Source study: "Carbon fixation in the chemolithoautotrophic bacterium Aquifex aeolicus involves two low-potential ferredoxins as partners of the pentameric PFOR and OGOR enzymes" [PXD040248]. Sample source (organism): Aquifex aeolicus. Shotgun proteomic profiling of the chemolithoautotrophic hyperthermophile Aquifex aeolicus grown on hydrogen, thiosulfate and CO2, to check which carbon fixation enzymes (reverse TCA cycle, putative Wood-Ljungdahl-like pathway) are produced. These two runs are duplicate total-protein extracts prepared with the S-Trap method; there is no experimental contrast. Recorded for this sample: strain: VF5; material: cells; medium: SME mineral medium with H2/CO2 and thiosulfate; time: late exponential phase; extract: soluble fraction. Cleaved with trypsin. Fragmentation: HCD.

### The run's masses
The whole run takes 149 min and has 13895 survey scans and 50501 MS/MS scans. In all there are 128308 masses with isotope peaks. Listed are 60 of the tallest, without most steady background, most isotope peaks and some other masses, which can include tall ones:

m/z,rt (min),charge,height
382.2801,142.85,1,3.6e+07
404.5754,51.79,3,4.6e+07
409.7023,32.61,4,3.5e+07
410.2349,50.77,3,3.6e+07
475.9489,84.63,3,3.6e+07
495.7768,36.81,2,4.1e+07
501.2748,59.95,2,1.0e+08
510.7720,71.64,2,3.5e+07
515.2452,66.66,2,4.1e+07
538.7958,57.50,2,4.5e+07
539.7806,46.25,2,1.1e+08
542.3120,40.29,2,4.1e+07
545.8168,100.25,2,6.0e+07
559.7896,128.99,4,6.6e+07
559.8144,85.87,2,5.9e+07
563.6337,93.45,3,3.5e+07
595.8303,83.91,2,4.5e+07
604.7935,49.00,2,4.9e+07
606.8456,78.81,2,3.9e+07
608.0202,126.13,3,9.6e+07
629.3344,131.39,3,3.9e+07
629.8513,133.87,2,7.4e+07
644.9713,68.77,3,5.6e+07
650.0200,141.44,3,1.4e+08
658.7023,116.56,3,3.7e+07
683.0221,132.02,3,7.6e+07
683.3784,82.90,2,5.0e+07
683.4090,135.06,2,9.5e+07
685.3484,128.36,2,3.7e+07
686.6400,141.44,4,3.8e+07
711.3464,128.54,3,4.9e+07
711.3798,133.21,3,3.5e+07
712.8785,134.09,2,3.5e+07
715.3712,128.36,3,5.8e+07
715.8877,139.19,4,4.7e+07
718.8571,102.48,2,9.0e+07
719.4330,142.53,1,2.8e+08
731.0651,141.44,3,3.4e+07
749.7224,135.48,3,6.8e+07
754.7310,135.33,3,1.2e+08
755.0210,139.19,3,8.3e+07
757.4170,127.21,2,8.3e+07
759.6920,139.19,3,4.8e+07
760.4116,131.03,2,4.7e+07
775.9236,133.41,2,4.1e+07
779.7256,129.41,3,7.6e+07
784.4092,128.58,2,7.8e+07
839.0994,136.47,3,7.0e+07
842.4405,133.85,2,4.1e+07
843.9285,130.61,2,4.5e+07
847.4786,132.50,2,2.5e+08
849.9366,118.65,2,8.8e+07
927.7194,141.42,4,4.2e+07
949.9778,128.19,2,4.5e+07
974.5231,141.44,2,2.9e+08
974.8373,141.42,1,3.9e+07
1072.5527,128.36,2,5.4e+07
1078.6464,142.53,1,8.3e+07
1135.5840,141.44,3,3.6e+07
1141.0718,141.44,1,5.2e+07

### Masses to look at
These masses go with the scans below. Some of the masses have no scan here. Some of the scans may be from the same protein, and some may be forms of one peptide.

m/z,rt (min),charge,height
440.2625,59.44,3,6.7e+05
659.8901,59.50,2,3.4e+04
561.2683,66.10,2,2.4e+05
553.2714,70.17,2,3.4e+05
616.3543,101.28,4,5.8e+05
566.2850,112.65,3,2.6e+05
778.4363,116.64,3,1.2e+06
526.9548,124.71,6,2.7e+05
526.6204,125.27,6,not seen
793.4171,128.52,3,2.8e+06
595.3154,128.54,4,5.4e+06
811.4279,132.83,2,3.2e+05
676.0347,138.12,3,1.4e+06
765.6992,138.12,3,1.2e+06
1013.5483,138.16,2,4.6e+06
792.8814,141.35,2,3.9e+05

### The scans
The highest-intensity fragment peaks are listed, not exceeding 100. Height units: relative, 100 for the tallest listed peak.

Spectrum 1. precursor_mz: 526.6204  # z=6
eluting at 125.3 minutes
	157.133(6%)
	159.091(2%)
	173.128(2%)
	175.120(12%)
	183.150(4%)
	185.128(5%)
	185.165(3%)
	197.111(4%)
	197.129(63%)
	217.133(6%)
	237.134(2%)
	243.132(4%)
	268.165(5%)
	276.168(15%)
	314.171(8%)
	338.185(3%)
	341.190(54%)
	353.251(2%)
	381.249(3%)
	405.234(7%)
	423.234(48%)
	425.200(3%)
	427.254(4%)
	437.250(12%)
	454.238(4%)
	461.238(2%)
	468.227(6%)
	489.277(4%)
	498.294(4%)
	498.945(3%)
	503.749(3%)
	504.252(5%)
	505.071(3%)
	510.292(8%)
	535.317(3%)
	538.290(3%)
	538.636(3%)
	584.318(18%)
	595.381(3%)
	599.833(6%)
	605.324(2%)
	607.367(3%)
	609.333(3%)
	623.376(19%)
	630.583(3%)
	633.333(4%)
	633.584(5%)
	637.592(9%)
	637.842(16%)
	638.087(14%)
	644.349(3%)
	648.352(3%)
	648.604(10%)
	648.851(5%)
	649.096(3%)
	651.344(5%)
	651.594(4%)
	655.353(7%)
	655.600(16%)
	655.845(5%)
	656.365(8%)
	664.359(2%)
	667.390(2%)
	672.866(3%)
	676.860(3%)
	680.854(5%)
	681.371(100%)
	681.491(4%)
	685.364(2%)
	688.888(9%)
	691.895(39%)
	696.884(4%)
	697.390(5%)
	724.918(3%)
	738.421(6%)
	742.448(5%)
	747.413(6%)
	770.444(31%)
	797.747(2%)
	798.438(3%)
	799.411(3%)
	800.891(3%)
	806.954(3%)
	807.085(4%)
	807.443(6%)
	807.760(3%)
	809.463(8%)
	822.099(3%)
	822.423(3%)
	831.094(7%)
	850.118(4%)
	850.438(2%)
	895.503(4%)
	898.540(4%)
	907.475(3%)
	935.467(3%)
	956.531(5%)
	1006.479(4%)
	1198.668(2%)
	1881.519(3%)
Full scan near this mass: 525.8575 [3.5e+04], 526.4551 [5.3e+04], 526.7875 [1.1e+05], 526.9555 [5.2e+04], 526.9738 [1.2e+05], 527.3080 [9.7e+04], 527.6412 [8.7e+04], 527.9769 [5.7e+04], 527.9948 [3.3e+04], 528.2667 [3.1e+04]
Peak identities:
| m/z | ion |
|---|---|
| 175.120 | y_1 |
| 276.168 | y_2 |
| 423.234 | y_3 |
| 607.367 | y_5 |
| 338.185 | y_9^3 |
| 738.421 | b_6 |
| 688.888 | b_11^2 |
| 806.954 | b_13^2 |
| 798.438 | b_13-NH3^2 |
| 159.091 | immonium W |
Best hit: KPNEIRPIWIEVHPFERPHGNAIFTR selected as M+1 (60%); else another sequence or form (40%)
Source protein: Polyribonucleotide nucleotidyltransferase (pnp, O66593), if the peptide is right

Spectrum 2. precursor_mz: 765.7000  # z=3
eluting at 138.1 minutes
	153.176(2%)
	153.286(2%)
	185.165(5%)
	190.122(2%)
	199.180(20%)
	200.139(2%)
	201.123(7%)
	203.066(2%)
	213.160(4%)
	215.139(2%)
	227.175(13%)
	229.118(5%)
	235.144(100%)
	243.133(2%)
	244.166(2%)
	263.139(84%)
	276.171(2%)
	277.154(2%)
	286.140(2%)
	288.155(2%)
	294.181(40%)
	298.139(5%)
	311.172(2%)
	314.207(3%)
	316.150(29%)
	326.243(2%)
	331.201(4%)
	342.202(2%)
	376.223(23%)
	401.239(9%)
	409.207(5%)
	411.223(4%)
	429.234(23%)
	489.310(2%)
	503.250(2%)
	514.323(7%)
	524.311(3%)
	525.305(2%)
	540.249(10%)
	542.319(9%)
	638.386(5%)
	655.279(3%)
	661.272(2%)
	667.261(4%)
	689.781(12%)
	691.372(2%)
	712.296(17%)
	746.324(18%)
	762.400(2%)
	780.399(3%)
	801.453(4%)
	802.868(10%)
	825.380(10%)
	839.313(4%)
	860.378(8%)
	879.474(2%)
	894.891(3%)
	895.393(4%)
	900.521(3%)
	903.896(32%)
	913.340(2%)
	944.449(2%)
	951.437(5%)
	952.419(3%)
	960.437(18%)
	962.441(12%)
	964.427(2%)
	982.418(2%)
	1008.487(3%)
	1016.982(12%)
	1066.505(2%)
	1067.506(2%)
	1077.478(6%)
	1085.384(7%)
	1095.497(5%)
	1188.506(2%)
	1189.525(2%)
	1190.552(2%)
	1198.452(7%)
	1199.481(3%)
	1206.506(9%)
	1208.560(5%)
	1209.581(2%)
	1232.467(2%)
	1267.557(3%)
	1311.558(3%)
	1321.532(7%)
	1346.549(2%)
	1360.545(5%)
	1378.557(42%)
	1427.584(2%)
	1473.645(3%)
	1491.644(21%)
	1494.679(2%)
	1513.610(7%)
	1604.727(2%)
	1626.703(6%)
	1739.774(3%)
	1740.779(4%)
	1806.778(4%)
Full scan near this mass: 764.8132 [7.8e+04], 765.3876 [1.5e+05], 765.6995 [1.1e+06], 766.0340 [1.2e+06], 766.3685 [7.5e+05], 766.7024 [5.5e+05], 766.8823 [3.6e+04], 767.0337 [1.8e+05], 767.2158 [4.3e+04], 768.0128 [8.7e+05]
Peak identities:
| m/z | ion |
|---|---|
| 294.181 | y_2 |
| 409.207 | y_3 |
| 540.249 | y_4 |
| 655.279 | y_5 |
| 712.296 | y_6 |
| 825.380 | y_7 |
| 962.441 | y_8 |
| 1206.506 | y_10 |
| 1321.532 | y_11 |
| 661.272 | y_11^2 |
| 1378.557 | y_12 |
| 689.781 | y_12^2 |
| 1491.644 | y_13 |
| 746.324 | y_13^2 |
| 1604.727 | y_14 |
| 802.868 | y_14^2 |
| 860.378 | y_15^2 |
| 1806.778 | y_16 |
| 903.896 | y_16^2 |
| 960.437 | y_17^2 |
| 1016.982 | y_18^2 |
| 1066.505 | y_19^2 |
| 263.139 | b_2 |
| 376.223 | b_3 |
| 489.310 | b_4 |
| 691.372 | b_6 |
| 276.171 | y_2-H2O |
| 277.154 | y_2-NH3 |
| 1188.506 | y_10-H2O |
| 1360.545 | y_12-H2O |
| 1473.645 | y_13-H2O |
| 894.891 | y_16-H2O^2 |
| 951.437 | y_17-H2O^2 |
| 235.144 | a_2 |
| 185.165 | internal-VI-CO |
| 199.180 | internal-IL-CO |
| 201.123 | internal-LS |
| 203.066 | internal-SD |
| 213.160 | internal-VI |
| 227.175 | internal-IL |
| 229.118 | internal-DI |
| 286.140 | internal-LGD |
| 298.139 | internal-LSD-H2O |
| 314.207 | internal-ILS |
| 316.150 | internal-LSD |
| 326.243 | internal-VIL |
| 342.202 | internal-DIL |
| 429.234 | internal-ILSD |
| 895.393 | y_16-H2O^2 iso1 |
Best hit: YVILSDILGDEDHLGDMDFK (99%)
Source protein: Polyribonucleotide nucleotidyltransferase (pnp, O66593)

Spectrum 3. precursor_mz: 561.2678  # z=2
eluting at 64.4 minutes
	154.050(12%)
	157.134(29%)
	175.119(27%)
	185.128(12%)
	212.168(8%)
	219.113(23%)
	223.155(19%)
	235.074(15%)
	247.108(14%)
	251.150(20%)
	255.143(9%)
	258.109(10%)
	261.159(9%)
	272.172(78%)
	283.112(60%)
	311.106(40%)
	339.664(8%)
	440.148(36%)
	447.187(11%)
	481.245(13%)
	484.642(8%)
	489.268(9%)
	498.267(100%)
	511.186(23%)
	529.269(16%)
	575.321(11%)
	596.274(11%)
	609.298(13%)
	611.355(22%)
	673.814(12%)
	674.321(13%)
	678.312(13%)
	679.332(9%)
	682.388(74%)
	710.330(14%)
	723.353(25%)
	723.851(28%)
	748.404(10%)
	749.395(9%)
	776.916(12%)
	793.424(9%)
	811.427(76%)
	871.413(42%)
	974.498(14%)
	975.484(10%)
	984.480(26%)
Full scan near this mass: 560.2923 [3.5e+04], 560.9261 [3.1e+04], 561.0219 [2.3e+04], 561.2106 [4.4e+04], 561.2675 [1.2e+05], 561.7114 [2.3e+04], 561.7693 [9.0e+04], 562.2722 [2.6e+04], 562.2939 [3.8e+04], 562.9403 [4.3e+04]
Peak identities:
| m/z | ion |
|---|---|
| 175.119 | y_1 |
| 272.172 | y_2 |
| 498.267 | y_4 |
| 611.355 | y_5 |
| 682.388 | y_6 |
| 811.427 | y_7 |
| 974.498 | y_8 |
| 311.106 | b_2 |
| 440.148 | b_3 |
| 511.186 | b_4 |
| 255.143 | y_2-NH3 |
| 481.245 | y_4-NH3 |
| 793.424 | y_7-H2O |
| 247.108 | b_2-CH4SO |
| 447.187 | b_4-CH4SO |
| 283.112 | a_2 |
| 529.269 | p-CH4SO^2 |
| 157.134 | internal-AI-CO |
| 185.128 | internal-AI |
Best hit: M(+15.99)YEAIPEPR (99%)
Source protein: Polyribonucleotide nucleotidyltransferase (pnp, O66593)

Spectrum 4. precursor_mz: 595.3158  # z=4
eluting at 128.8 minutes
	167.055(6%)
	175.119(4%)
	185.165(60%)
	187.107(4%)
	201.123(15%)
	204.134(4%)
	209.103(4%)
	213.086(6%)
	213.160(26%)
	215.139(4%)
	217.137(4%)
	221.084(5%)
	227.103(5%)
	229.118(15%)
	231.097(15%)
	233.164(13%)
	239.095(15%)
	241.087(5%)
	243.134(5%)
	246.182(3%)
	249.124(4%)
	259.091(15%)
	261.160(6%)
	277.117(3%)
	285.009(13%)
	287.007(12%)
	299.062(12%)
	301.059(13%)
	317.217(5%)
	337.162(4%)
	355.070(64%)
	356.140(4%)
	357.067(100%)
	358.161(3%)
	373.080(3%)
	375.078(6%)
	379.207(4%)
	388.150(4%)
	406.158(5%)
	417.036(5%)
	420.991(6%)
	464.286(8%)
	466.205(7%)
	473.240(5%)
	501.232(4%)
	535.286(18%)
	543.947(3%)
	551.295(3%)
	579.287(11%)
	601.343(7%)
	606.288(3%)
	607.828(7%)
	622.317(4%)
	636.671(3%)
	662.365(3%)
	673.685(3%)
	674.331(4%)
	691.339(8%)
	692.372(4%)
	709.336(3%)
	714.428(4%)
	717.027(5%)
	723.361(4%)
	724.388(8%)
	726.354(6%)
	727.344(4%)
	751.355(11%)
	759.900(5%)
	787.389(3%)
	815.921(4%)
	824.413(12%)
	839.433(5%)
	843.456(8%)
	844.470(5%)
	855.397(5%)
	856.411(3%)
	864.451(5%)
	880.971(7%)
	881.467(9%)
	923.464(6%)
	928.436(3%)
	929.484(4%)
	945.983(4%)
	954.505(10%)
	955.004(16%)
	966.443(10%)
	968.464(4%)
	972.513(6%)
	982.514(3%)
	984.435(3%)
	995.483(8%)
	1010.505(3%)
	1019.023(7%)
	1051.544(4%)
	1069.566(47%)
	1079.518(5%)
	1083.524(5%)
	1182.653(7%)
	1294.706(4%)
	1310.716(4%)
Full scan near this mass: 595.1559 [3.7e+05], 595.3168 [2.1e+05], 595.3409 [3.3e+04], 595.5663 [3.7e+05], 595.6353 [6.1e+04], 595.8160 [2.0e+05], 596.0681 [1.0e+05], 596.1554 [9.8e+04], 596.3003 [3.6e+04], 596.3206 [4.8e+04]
Peak identities:
| m/z | ion |
|---|---|
| 246.182 | y_2 |
| 317.217 | y_3 |
| 464.286 | y_4 |
| 601.343 | y_5 |
| 201.123 | y_5^3 |
| 714.428 | y_6 |
| 972.513 | y_8 |
| 1069.566 | y_9 |
| 535.286 | y_9^2 |
| 1182.653 | y_10 |
| 1310.716 | y_11 |
| 724.388 | y_12^2 |
| 759.900 | y_13^2 |
| 880.971 | y_15^2 |
| 954.505 | y_16^2 |
| 636.671 | y_16^3 |
| 1019.023 | y_17^2 |
| 213.160 | b_2 |
| 1051.544 | y_9-H2O |
| 815.921 | y_14-NH3^2 |
| 945.983 | y_16-NH3^2 |
| 1010.505 | y_17-NH3^2 |
| 185.165 | a_2 |
| 337.162 | internal-AHQ |
| 358.161 | internal-VEE |
| 379.207 | internal-HQI |
| 388.150 | internal-EEF-H2O |
| 406.158 | internal-EEF |
| 466.205 | internal-EAHQ |
| 606.288 | internal-PEELH |
| 881.467 | y_15^2 iso1 |
| 955.004 | y_16^2 iso1 |
Best hit: IVEEFIEAHQIPEELHFAVK (99%)
Source protein: Polyribonucleotide nucleotidyltransferase (pnp, O66593)

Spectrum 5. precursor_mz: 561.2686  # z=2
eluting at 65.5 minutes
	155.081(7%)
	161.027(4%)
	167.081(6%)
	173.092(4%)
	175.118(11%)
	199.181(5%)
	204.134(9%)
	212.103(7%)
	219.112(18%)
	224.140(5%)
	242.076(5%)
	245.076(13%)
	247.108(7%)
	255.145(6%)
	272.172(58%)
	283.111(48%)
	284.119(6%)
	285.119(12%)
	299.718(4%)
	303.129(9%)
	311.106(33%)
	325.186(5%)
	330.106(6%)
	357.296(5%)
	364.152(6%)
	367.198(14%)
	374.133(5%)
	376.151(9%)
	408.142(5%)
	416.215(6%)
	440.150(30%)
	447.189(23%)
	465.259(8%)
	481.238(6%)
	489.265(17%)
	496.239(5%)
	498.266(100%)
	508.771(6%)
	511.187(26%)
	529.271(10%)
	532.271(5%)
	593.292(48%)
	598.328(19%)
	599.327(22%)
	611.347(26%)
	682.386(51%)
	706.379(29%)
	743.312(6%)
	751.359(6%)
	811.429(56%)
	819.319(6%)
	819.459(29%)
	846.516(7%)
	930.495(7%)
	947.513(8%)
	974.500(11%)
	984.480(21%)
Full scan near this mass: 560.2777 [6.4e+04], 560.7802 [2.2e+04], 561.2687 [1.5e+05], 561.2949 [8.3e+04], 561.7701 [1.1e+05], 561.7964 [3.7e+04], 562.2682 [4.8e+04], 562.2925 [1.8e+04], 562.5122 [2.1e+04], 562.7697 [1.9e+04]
Same precursor as scan 3. Recurring here: scan 3's b_4, y_1, y_2, y_4, y_5, y_6, y_7 and y_8.
Peak identities:
| m/z | ion |
|---|---|
| 175.118 | y_1 |
| 272.172 | y_2 |
| 498.266 | y_4 |
| 611.347 | y_5 |
| 682.386 | y_6 |
| 811.429 | y_7 |
| 974.500 | y_8 |
| 311.106 | b_2 |
| 440.150 | b_3 |
| 511.187 | b_4 |
| 255.145 | y_2-NH3 |
| 481.238 | y_4-NH3 |
| 247.108 | b_2-CH4SO |
| 376.151 | b_3-CH4SO |
| 447.189 | b_4-CH4SO |
| 283.111 | a_2 |
| 529.271 | p-CH4SO^2 |
| 364.152 | internal-YEA |
Best hit: M(+15.99)YEAIPEPR (99%)
Source protein: Polyribonucleotide nucleotidyltransferase (pnp, O66593)

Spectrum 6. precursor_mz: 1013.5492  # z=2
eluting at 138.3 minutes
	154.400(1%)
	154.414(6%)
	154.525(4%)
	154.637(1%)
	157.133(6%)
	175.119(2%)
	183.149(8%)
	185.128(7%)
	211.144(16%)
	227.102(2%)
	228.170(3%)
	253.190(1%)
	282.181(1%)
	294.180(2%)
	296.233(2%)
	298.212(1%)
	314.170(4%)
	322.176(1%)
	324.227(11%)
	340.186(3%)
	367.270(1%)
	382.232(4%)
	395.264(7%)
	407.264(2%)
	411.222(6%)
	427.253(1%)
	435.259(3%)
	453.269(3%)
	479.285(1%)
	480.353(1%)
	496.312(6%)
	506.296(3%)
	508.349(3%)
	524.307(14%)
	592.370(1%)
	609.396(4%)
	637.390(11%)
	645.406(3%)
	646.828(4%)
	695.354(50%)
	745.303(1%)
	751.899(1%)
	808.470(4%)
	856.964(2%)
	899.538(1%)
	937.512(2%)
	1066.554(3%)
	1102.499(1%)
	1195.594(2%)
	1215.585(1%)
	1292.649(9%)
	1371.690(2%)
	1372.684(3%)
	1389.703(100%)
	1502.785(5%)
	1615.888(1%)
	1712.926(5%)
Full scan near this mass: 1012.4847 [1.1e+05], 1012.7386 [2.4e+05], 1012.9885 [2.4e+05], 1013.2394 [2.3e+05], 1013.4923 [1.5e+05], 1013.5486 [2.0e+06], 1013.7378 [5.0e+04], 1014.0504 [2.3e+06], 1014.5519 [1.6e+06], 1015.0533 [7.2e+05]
Peak identities:
| m/z | ion |
|---|---|
| 175.119 | y_1 |
| 645.406 | y_5 |
| 808.470 | y_6 |
| 937.512 | y_7 |
| 1066.554 | y_8 |
| 1195.594 | y_9 |
| 1292.649 | y_10 |
| 646.828 | y_10^2 |
| 1389.703 | y_11 |
| 695.354 | y_11^2 |
| 1502.785 | y_12 |
| 751.899 | y_12^2 |
| 1712.926 | y_14 |
| 856.964 | y_14^2 |
| 185.128 | b_2 |
| 314.170 | b_3 |
| 411.222 | b_4 |
| 524.307 | b_5 |
| 637.390 | b_6 |
| 1371.690 | y_11-H2O |
| 1372.684 | y_11-NH3 |
| 506.296 | b_5-H2O |
| 157.133 | a_2 |
| 496.312 | a_5 |
| 609.396 | a_6 |
| 183.149 | internal-PL-CO |
| 211.144 | internal-PL |
| 227.102 | internal-EP |
| 322.176 | internal-IEP-H2O |
| 324.227 | internal-PLL |
| 340.186 | internal-IEP |
| 453.269 | internal-IEPL |
| 745.303 | internal-PPEEEY |
Best hit: AIEPLLPPEEEYPFIIR (99%)
Source protein: Polyribonucleotide nucleotidyltransferase (pnp, O66593)

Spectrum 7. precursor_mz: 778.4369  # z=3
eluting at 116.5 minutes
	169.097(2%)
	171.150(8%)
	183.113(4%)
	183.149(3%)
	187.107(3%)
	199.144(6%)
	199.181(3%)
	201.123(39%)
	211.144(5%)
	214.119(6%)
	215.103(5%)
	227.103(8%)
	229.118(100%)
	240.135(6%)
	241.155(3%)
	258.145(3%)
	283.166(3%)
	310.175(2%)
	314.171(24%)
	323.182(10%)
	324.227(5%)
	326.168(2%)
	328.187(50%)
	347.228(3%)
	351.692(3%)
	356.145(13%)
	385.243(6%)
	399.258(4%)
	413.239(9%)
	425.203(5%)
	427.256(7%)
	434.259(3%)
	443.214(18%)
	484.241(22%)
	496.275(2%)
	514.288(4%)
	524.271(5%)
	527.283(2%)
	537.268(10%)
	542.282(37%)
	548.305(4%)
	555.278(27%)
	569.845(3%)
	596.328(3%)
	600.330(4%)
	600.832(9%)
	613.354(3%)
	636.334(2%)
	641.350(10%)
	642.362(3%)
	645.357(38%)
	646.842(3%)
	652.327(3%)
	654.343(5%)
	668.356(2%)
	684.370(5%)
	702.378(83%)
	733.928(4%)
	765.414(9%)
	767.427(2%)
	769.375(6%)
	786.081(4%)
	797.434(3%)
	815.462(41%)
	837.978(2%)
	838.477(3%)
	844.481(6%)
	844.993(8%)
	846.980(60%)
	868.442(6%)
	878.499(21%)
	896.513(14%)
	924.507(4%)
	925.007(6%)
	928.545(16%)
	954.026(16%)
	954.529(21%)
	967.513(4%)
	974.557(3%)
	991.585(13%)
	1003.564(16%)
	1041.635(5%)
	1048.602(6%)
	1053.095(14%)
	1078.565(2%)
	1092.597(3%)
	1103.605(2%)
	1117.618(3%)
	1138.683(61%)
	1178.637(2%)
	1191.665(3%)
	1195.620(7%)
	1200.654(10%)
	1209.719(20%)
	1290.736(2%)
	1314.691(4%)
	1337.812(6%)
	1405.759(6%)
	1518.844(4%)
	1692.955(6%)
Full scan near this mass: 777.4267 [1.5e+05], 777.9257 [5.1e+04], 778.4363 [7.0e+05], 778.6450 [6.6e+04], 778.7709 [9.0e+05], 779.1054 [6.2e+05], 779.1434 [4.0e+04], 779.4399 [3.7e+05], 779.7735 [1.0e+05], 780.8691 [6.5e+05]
Peak identities:
| m/z | ion |
|---|---|
| 347.228 | y_3 |
| 434.259 | y_4 |
| 548.305 | y_6 |
| 645.357 | y_7 |
| 323.182 | y_7^2 |
| 702.378 | y_8 |
| 351.692 | y_8^2 |
| 815.462 | y_9 |
| 928.545 | y_10 |
| 1041.635 | y_11 |
| 1138.683 | y_12 |
| 569.845 | y_12^2 |
| 1209.719 | y_13 |
| 1337.812 | y_14 |
| 733.928 | y_15^2 |
| 1692.955 | y_17 |
| 846.980 | y_17^2 |
| 896.513 | y_18^2 |
| 954.026 | y_19^2 |
| 1003.564 | y_20^2 |
| 1053.095 | y_21^2 |
| 1117.618 | y_22^2 |
| 229.118 | b_2 |
| 328.187 | b_3 |
| 427.256 | b_4 |
| 542.282 | b_5 |
| 641.350 | b_6 |
| 1195.620 | b_11 |
| 646.842 | b_12^2 |
| 1405.759 | b_13 |
| 1518.844 | b_14 |
| 684.370 | y_8-H2O |
| 837.978 | y_17-H2O^2 |
| 310.175 | b_3-H2O |
| 524.271 | b_5-H2O |
| 201.123 | a_2 |
| 399.258 | a_4 |
| 514.288 | a_5 |
| 613.354 | a_6 |
| 169.097 | internal-AP |
| 171.150 | internal-VV-CO |
| 183.149 | internal-PL-CO |
| 187.107 | internal-VD-CO |
| 199.144 | internal-VV |
| 211.144 | internal-PL |
| 215.103 | internal-VD |
| 227.103 | internal-PE |
| 240.135 | internal-EK-H2O |
| 258.145 | internal-EK |
| 314.171 | internal-VVD |
| 324.227 | internal-PLI |
| 326.168 | internal-VPE |
| 356.145 | internal-PEE |
| 413.239 | internal-VVDV |
| 443.214 | internal-EVVD |
| 484.241 | internal-PEEK |
| 555.278 | internal-PEEKA |
| 652.327 | internal-PEEKAP |
| 838.477 | y_17-H2O^2 iso1 |
| 954.529 | y_19^2 iso1 |
Best hit: VEVVDVPEEKAPLIIGPGGSTVK (99%)
Source protein: Polyribonucleotide nucleotidyltransferase (pnp, O66593)

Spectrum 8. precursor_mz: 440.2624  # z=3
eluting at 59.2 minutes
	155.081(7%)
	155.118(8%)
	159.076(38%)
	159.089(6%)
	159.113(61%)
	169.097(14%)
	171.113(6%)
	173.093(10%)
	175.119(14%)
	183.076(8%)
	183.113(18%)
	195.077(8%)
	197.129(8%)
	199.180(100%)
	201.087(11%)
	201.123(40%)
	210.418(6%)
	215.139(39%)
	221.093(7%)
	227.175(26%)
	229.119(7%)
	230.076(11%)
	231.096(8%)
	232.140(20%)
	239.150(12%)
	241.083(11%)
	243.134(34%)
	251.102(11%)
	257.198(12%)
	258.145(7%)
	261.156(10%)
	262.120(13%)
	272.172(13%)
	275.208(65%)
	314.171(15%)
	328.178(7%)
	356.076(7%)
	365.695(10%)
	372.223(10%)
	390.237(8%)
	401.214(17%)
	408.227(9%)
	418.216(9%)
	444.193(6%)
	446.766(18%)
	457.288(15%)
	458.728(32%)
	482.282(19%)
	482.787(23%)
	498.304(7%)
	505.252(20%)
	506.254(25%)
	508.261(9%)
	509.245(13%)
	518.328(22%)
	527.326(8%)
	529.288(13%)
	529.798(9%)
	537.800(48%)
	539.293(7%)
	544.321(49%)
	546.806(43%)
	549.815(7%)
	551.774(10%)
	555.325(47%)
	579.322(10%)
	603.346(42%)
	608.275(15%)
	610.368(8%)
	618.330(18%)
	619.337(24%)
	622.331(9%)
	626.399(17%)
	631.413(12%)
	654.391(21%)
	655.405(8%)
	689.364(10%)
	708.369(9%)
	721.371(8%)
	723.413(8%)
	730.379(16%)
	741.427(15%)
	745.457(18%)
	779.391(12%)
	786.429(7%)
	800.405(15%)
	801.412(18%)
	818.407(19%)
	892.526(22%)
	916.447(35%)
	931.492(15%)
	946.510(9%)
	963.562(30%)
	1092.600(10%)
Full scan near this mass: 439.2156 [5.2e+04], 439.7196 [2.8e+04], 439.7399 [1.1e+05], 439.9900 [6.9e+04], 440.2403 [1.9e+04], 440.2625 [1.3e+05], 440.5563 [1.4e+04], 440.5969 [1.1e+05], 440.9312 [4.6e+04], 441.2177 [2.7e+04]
Peak identities:
| m/z | ion |
|---|---|
| 275.208 | y_2 |
| 390.237 | y_3 |
| 518.328 | y_4 |
| 631.413 | y_5 |
| 745.457 | y_6 |
| 892.526 | y_7 |
| 446.766 | y_7^2 |
| 963.562 | y_8 |
| 482.282 | y_8^2 |
| 1092.600 | y_9 |
| 546.806 | y_9^2 |
| 603.346 | y_10^2 |
| 227.175 | b_2 |
| 257.198 | y_2-H2O |
| 372.223 | y_3-H2O |
| 537.800 | y_9-H2O^2 |
| 199.180 | a_2 |
| 314.171 | internal-LEA |
| 482.787 | y_8^2 iso1 |
Best hit: ILEAFNIKDKK (99%)
Source protein: Polyribonucleotide nucleotidyltransferase (pnp, O66593)

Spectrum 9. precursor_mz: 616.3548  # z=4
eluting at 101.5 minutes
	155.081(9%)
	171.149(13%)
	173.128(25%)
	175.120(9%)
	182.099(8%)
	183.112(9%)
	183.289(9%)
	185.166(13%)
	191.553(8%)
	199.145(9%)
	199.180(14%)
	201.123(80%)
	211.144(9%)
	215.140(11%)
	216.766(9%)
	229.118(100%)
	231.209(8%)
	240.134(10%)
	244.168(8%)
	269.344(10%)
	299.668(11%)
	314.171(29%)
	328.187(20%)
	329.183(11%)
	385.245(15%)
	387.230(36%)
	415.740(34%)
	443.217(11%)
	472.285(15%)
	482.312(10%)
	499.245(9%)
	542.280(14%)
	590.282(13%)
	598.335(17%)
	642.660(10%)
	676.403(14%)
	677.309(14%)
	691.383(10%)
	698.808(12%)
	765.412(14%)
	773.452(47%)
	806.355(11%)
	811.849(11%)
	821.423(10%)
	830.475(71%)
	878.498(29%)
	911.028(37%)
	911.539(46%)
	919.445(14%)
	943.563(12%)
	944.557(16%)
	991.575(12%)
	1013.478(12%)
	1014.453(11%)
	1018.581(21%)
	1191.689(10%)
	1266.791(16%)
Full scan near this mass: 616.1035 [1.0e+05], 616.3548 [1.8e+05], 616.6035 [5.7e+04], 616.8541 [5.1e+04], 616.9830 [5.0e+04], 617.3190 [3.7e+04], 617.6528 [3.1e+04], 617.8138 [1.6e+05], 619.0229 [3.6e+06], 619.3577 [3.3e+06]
Peak identities:
| m/z | ion |
|---|---|
| 676.403 | y_7 |
| 773.452 | y_8 |
| 387.230 | y_8^2 |
| 830.475 | y_9 |
| 415.740 | y_9^2 |
| 943.563 | y_10 |
| 472.285 | y_10^2 |
| 1266.791 | y_13 |
| 911.028 | y_18^2 |
| 229.118 | b_2 |
| 328.187 | b_3 |
| 542.280 | b_5 |
| 201.123 | a_2 |
| 155.081 | internal-GP |
| 171.149 | internal-VV-CO |
| 199.145 | internal-VV |
| 211.144 | internal-PL |
| 314.171 | internal-VVD |
| 329.183 | internal-EKA |
| 443.217 | internal-EVVD |
Best hit: VEVVDVPEEKAPLIIGPGGSTVKK selected as M+1 (90%)
Source protein: Polyribonucleotide nucleotidyltransferase (pnp, O66593)

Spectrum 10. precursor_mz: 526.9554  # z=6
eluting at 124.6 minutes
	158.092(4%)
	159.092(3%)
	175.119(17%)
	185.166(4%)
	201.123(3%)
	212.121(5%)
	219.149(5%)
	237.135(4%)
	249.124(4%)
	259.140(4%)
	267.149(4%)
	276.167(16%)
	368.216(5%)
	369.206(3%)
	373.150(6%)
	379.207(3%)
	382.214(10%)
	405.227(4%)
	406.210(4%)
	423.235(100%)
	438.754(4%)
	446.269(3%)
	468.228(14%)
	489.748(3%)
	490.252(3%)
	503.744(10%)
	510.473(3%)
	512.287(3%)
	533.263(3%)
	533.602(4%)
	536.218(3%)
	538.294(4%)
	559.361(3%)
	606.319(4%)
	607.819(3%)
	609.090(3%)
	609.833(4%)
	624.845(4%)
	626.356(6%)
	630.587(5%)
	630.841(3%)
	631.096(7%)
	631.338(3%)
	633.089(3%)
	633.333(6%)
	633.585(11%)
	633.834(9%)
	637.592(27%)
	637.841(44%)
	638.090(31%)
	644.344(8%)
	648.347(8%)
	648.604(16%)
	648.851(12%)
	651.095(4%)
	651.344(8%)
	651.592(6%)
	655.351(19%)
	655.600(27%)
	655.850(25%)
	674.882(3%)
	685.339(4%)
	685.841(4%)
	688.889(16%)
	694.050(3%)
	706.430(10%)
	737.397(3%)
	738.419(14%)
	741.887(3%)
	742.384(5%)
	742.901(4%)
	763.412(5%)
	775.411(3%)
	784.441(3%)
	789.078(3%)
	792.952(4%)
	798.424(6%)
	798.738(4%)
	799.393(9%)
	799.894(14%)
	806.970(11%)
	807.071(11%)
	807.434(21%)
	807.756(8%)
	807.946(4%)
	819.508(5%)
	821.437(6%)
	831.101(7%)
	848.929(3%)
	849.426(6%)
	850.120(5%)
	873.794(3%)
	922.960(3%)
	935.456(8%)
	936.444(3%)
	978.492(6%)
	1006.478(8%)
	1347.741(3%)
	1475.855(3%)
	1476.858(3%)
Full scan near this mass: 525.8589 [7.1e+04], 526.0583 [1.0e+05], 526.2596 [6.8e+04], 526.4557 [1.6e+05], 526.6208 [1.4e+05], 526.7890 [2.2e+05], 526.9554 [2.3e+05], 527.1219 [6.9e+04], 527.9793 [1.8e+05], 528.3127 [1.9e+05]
Peak identities:
| m/z | ion |
|---|---|
| 175.119 | y_1 |
| 276.167 | y_2 |
| 423.235 | y_3 |
| 212.121 | y_3^2 |
| 738.419 | b_6 |
| 688.889 | b_11^2 |
| 158.092 | y_1-NH3 |
| 259.140 | y_2-NH3 |
| 405.227 | y_3-H2O |
| 406.210 | y_3-NH3 |
| 159.092 | immonium W |
Best hit: KPNEIRPIWIEVHPFERPHGNAIFTR selected as M+3 (90%)
Source protein: Polyribonucleotide nucleotidyltransferase (pnp, O66593)

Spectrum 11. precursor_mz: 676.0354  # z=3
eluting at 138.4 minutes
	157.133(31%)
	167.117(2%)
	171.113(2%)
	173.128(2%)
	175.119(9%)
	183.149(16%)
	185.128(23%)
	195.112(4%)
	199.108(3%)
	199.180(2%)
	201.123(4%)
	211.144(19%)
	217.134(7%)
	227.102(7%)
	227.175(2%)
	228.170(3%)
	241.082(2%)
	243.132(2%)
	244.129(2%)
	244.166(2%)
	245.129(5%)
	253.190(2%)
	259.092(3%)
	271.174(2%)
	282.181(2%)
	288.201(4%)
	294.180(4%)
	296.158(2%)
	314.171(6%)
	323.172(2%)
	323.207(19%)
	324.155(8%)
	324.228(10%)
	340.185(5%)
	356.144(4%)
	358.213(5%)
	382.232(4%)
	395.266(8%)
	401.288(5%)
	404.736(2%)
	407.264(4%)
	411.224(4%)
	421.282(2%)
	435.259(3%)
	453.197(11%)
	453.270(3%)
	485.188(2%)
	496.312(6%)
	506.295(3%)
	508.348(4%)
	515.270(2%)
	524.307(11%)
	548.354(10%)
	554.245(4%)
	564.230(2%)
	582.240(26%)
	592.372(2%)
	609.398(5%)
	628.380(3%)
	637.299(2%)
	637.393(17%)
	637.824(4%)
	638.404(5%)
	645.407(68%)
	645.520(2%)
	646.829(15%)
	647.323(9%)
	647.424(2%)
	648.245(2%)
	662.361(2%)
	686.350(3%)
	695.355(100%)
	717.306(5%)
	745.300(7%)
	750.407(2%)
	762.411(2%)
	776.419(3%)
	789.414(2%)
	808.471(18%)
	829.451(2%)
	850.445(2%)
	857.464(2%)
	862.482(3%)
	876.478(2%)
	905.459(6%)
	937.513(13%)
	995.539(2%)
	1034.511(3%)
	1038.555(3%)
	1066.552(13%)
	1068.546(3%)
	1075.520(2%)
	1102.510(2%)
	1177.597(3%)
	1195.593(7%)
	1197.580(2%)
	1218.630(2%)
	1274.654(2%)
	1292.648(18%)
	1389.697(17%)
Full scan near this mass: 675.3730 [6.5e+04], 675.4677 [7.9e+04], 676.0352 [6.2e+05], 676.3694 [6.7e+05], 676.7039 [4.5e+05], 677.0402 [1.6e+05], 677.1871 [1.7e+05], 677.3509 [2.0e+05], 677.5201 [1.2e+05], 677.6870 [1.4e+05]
The same neutral mass as scan 6, in a different charge state and at about the same time. Shared peaks include scan 6's y_6, y_7, y_8, y_9, y_10, y_10^2, y_11 and y_11^2.
Peak identities:
| m/z | ion |
|---|---|
| 175.119 | y_1 |
| 288.201 | y_2 |
| 401.288 | y_3 |
| 548.354 | y_4 |
| 645.407 | y_5 |
| 323.207 | y_5^2 |
| 808.471 | y_6 |
| 404.736 | y_6^2 |
| 937.513 | y_7 |
| 1066.552 | y_8 |
| 1195.593 | y_9 |
| 1292.648 | y_10 |
| 646.829 | y_10^2 |
| 1389.697 | y_11 |
| 695.355 | y_11^2 |
| 185.128 | b_2 |
| 314.171 | b_3 |
| 411.224 | b_4 |
| 524.307 | b_5 |
| 637.393 | b_6 |
| 1218.630 | b_11 |
| 271.174 | y_2-NH3 |
| 628.380 | y_5-NH3 |
| 1177.597 | y_9-H2O |
| 637.824 | y_10-H2O^2 |
| 686.350 | y_11-H2O^2 |
| 167.117 | b_2-H2O |
| 296.158 | b_3-H2O |
| 506.295 | b_5-H2O |
| 157.133 | a_2 |
| 496.312 | a_5 |
| 609.398 | a_6 |
| 183.149 | internal-PL-CO |
| 195.112 | internal-PP |
| 199.108 | internal-EP-CO |
| 199.180 | internal-LL-CO |
| 211.144 | internal-PL |
| 217.134 | internal-PF-CO |
| 227.102 | internal-EP |
| 227.175 | internal-LL |
| 241.082 | internal-EE-H2O |
| 243.132 | internal-IE |
| 245.129 | internal-PF |
| 259.092 | internal-EE |
| 324.155 | internal-PPE |
| 324.228 | internal-PLL |
| 340.185 | internal-IEP |
| 356.144 | internal-PEE |
| 358.213 | internal-PFI |
| 421.282 | internal-PLLP |
| 453.197 | internal-PPEE |
| 453.270 | internal-IEPL |
| 485.188 | internal-PEEE |
| 582.240 | internal-PPEEE |
| 648.245 | internal-PEEEY |
| 745.300 | internal-PPEEEY |
Best hit: AIEPLLPPEEEYPFIIR (99%)
Source protein: Polyribonucleotide nucleotidyltransferase (pnp, O66593)

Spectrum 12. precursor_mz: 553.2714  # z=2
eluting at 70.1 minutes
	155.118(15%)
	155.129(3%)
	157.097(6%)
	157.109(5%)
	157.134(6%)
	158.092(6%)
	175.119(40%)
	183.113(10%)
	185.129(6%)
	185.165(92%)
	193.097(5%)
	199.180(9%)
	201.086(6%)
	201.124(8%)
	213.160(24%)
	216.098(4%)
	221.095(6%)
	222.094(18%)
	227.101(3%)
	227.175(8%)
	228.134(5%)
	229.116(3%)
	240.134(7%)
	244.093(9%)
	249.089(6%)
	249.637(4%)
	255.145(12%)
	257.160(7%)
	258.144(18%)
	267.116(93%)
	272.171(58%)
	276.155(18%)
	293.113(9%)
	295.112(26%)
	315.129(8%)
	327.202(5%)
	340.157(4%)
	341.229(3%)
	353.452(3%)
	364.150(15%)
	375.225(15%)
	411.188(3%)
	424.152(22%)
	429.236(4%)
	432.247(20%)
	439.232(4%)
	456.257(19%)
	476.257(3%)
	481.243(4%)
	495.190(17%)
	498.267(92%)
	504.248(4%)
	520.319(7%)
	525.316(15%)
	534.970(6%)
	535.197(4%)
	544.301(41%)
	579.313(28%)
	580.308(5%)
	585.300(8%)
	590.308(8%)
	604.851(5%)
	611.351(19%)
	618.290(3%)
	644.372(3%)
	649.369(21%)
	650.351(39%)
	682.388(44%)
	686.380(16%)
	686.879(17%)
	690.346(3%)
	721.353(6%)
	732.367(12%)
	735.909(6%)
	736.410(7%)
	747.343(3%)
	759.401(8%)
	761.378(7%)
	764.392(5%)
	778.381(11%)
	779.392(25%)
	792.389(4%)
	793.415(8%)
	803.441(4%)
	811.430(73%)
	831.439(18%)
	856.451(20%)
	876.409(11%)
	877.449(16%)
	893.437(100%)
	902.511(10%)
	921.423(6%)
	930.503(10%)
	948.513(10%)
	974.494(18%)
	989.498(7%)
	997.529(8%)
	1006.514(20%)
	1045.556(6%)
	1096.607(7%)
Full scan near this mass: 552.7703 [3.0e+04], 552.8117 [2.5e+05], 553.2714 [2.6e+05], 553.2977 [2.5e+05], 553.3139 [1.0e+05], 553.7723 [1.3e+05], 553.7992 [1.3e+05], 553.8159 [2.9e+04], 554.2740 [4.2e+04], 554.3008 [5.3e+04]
Compared with scan 3, the neutral mass is about 15.99 Da lighter. The peaks in common include that scan's y_1, y_2, y_4, y_5, y_6, y_7 and y_8. Moved by the same mass: that scan's b_2 to 295.112, b_3 to 424.152, b_4 to 495.190.
Peak identities:
| m/z | ion |
|---|---|
| 175.119 | y_1 |
| 272.171 | y_2 |
| 498.267 | y_4 |
| 249.637 | y_4^2 |
| 611.351 | y_5 |
| 682.388 | y_6 |
| 811.430 | y_7 |
| 974.494 | y_8 |
| 295.112 | b_2 |
| 424.152 | b_3 |
| 495.190 | b_4 |
| 157.109 | y_1-H2O |
| 158.092 | y_1-NH3 |
| 255.145 | y_2-NH3 |
| 481.243 | y_4-NH3 |
| 793.415 | y_7-H2O |
| 267.116 | a_2 |
| 364.150 | internal-YEA |
Best hit: MYEAIPEPR (99%)
Source protein: Polyribonucleotide nucleotidyltransferase (pnp, O66593)
Probable co-eluting peptide: VLNEAFGVEK, 2+, precursor 553.30. Ions: b_2 213.160, y_2 276.155, b_3 327.202, y_3 375.225, y_4 432.247, y_5 579.313, y_6 650.351, y_7 779.392, y_8 893.437, y_9 1006.514

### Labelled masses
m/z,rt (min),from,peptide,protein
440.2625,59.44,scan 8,ILEAFNIKDKK,pnp
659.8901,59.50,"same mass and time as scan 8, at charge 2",ILEAFNIKDKK,pnp
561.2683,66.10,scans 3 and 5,M(+15.99)YEAIPEPR,pnp
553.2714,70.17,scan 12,MYEAIPEPR,pnp
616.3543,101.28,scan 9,VEVVDVPEEKAPLIIGPGGSTVKK selected as M+1,pnp
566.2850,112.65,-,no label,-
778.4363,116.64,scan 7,VEVVDVPEEKAPLIIGPGGSTVK,pnp
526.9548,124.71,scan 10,KPNEIRPIWIEVHPFERPHGNAIFTR selected as M+3,pnp
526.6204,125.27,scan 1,KPNEIRPIWIEVHPFERPHGNAIFTR selected as M+1 (uncertain),"pnp, if the peptide is right"
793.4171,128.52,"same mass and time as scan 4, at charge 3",IVEEFIEAHQIPEELHFAVK,pnp
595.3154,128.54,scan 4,IVEEFIEAHQIPEELHFAVK,pnp
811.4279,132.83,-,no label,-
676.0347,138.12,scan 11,AIEPLLPPEEEYPFIIR,pnp
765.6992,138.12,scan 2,YVILSDILGDEDHLGDMDFK,pnp
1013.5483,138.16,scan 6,AIEPLLPPEEEYPFIIR,pnp
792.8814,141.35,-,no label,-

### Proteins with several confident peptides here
- Scans 2, 3, 4, 5, 6, 7, 8, 9, 10, 11 and 12: 8 peptides of Polyribonucleotide nucleotidyltransferase (pnp, O66593). These scans cover residues 254-264, 273-292, 318-343, 409-425, 476-495, 538-546 and 556-579 of its 775 residues. Scan 1 may belong here too.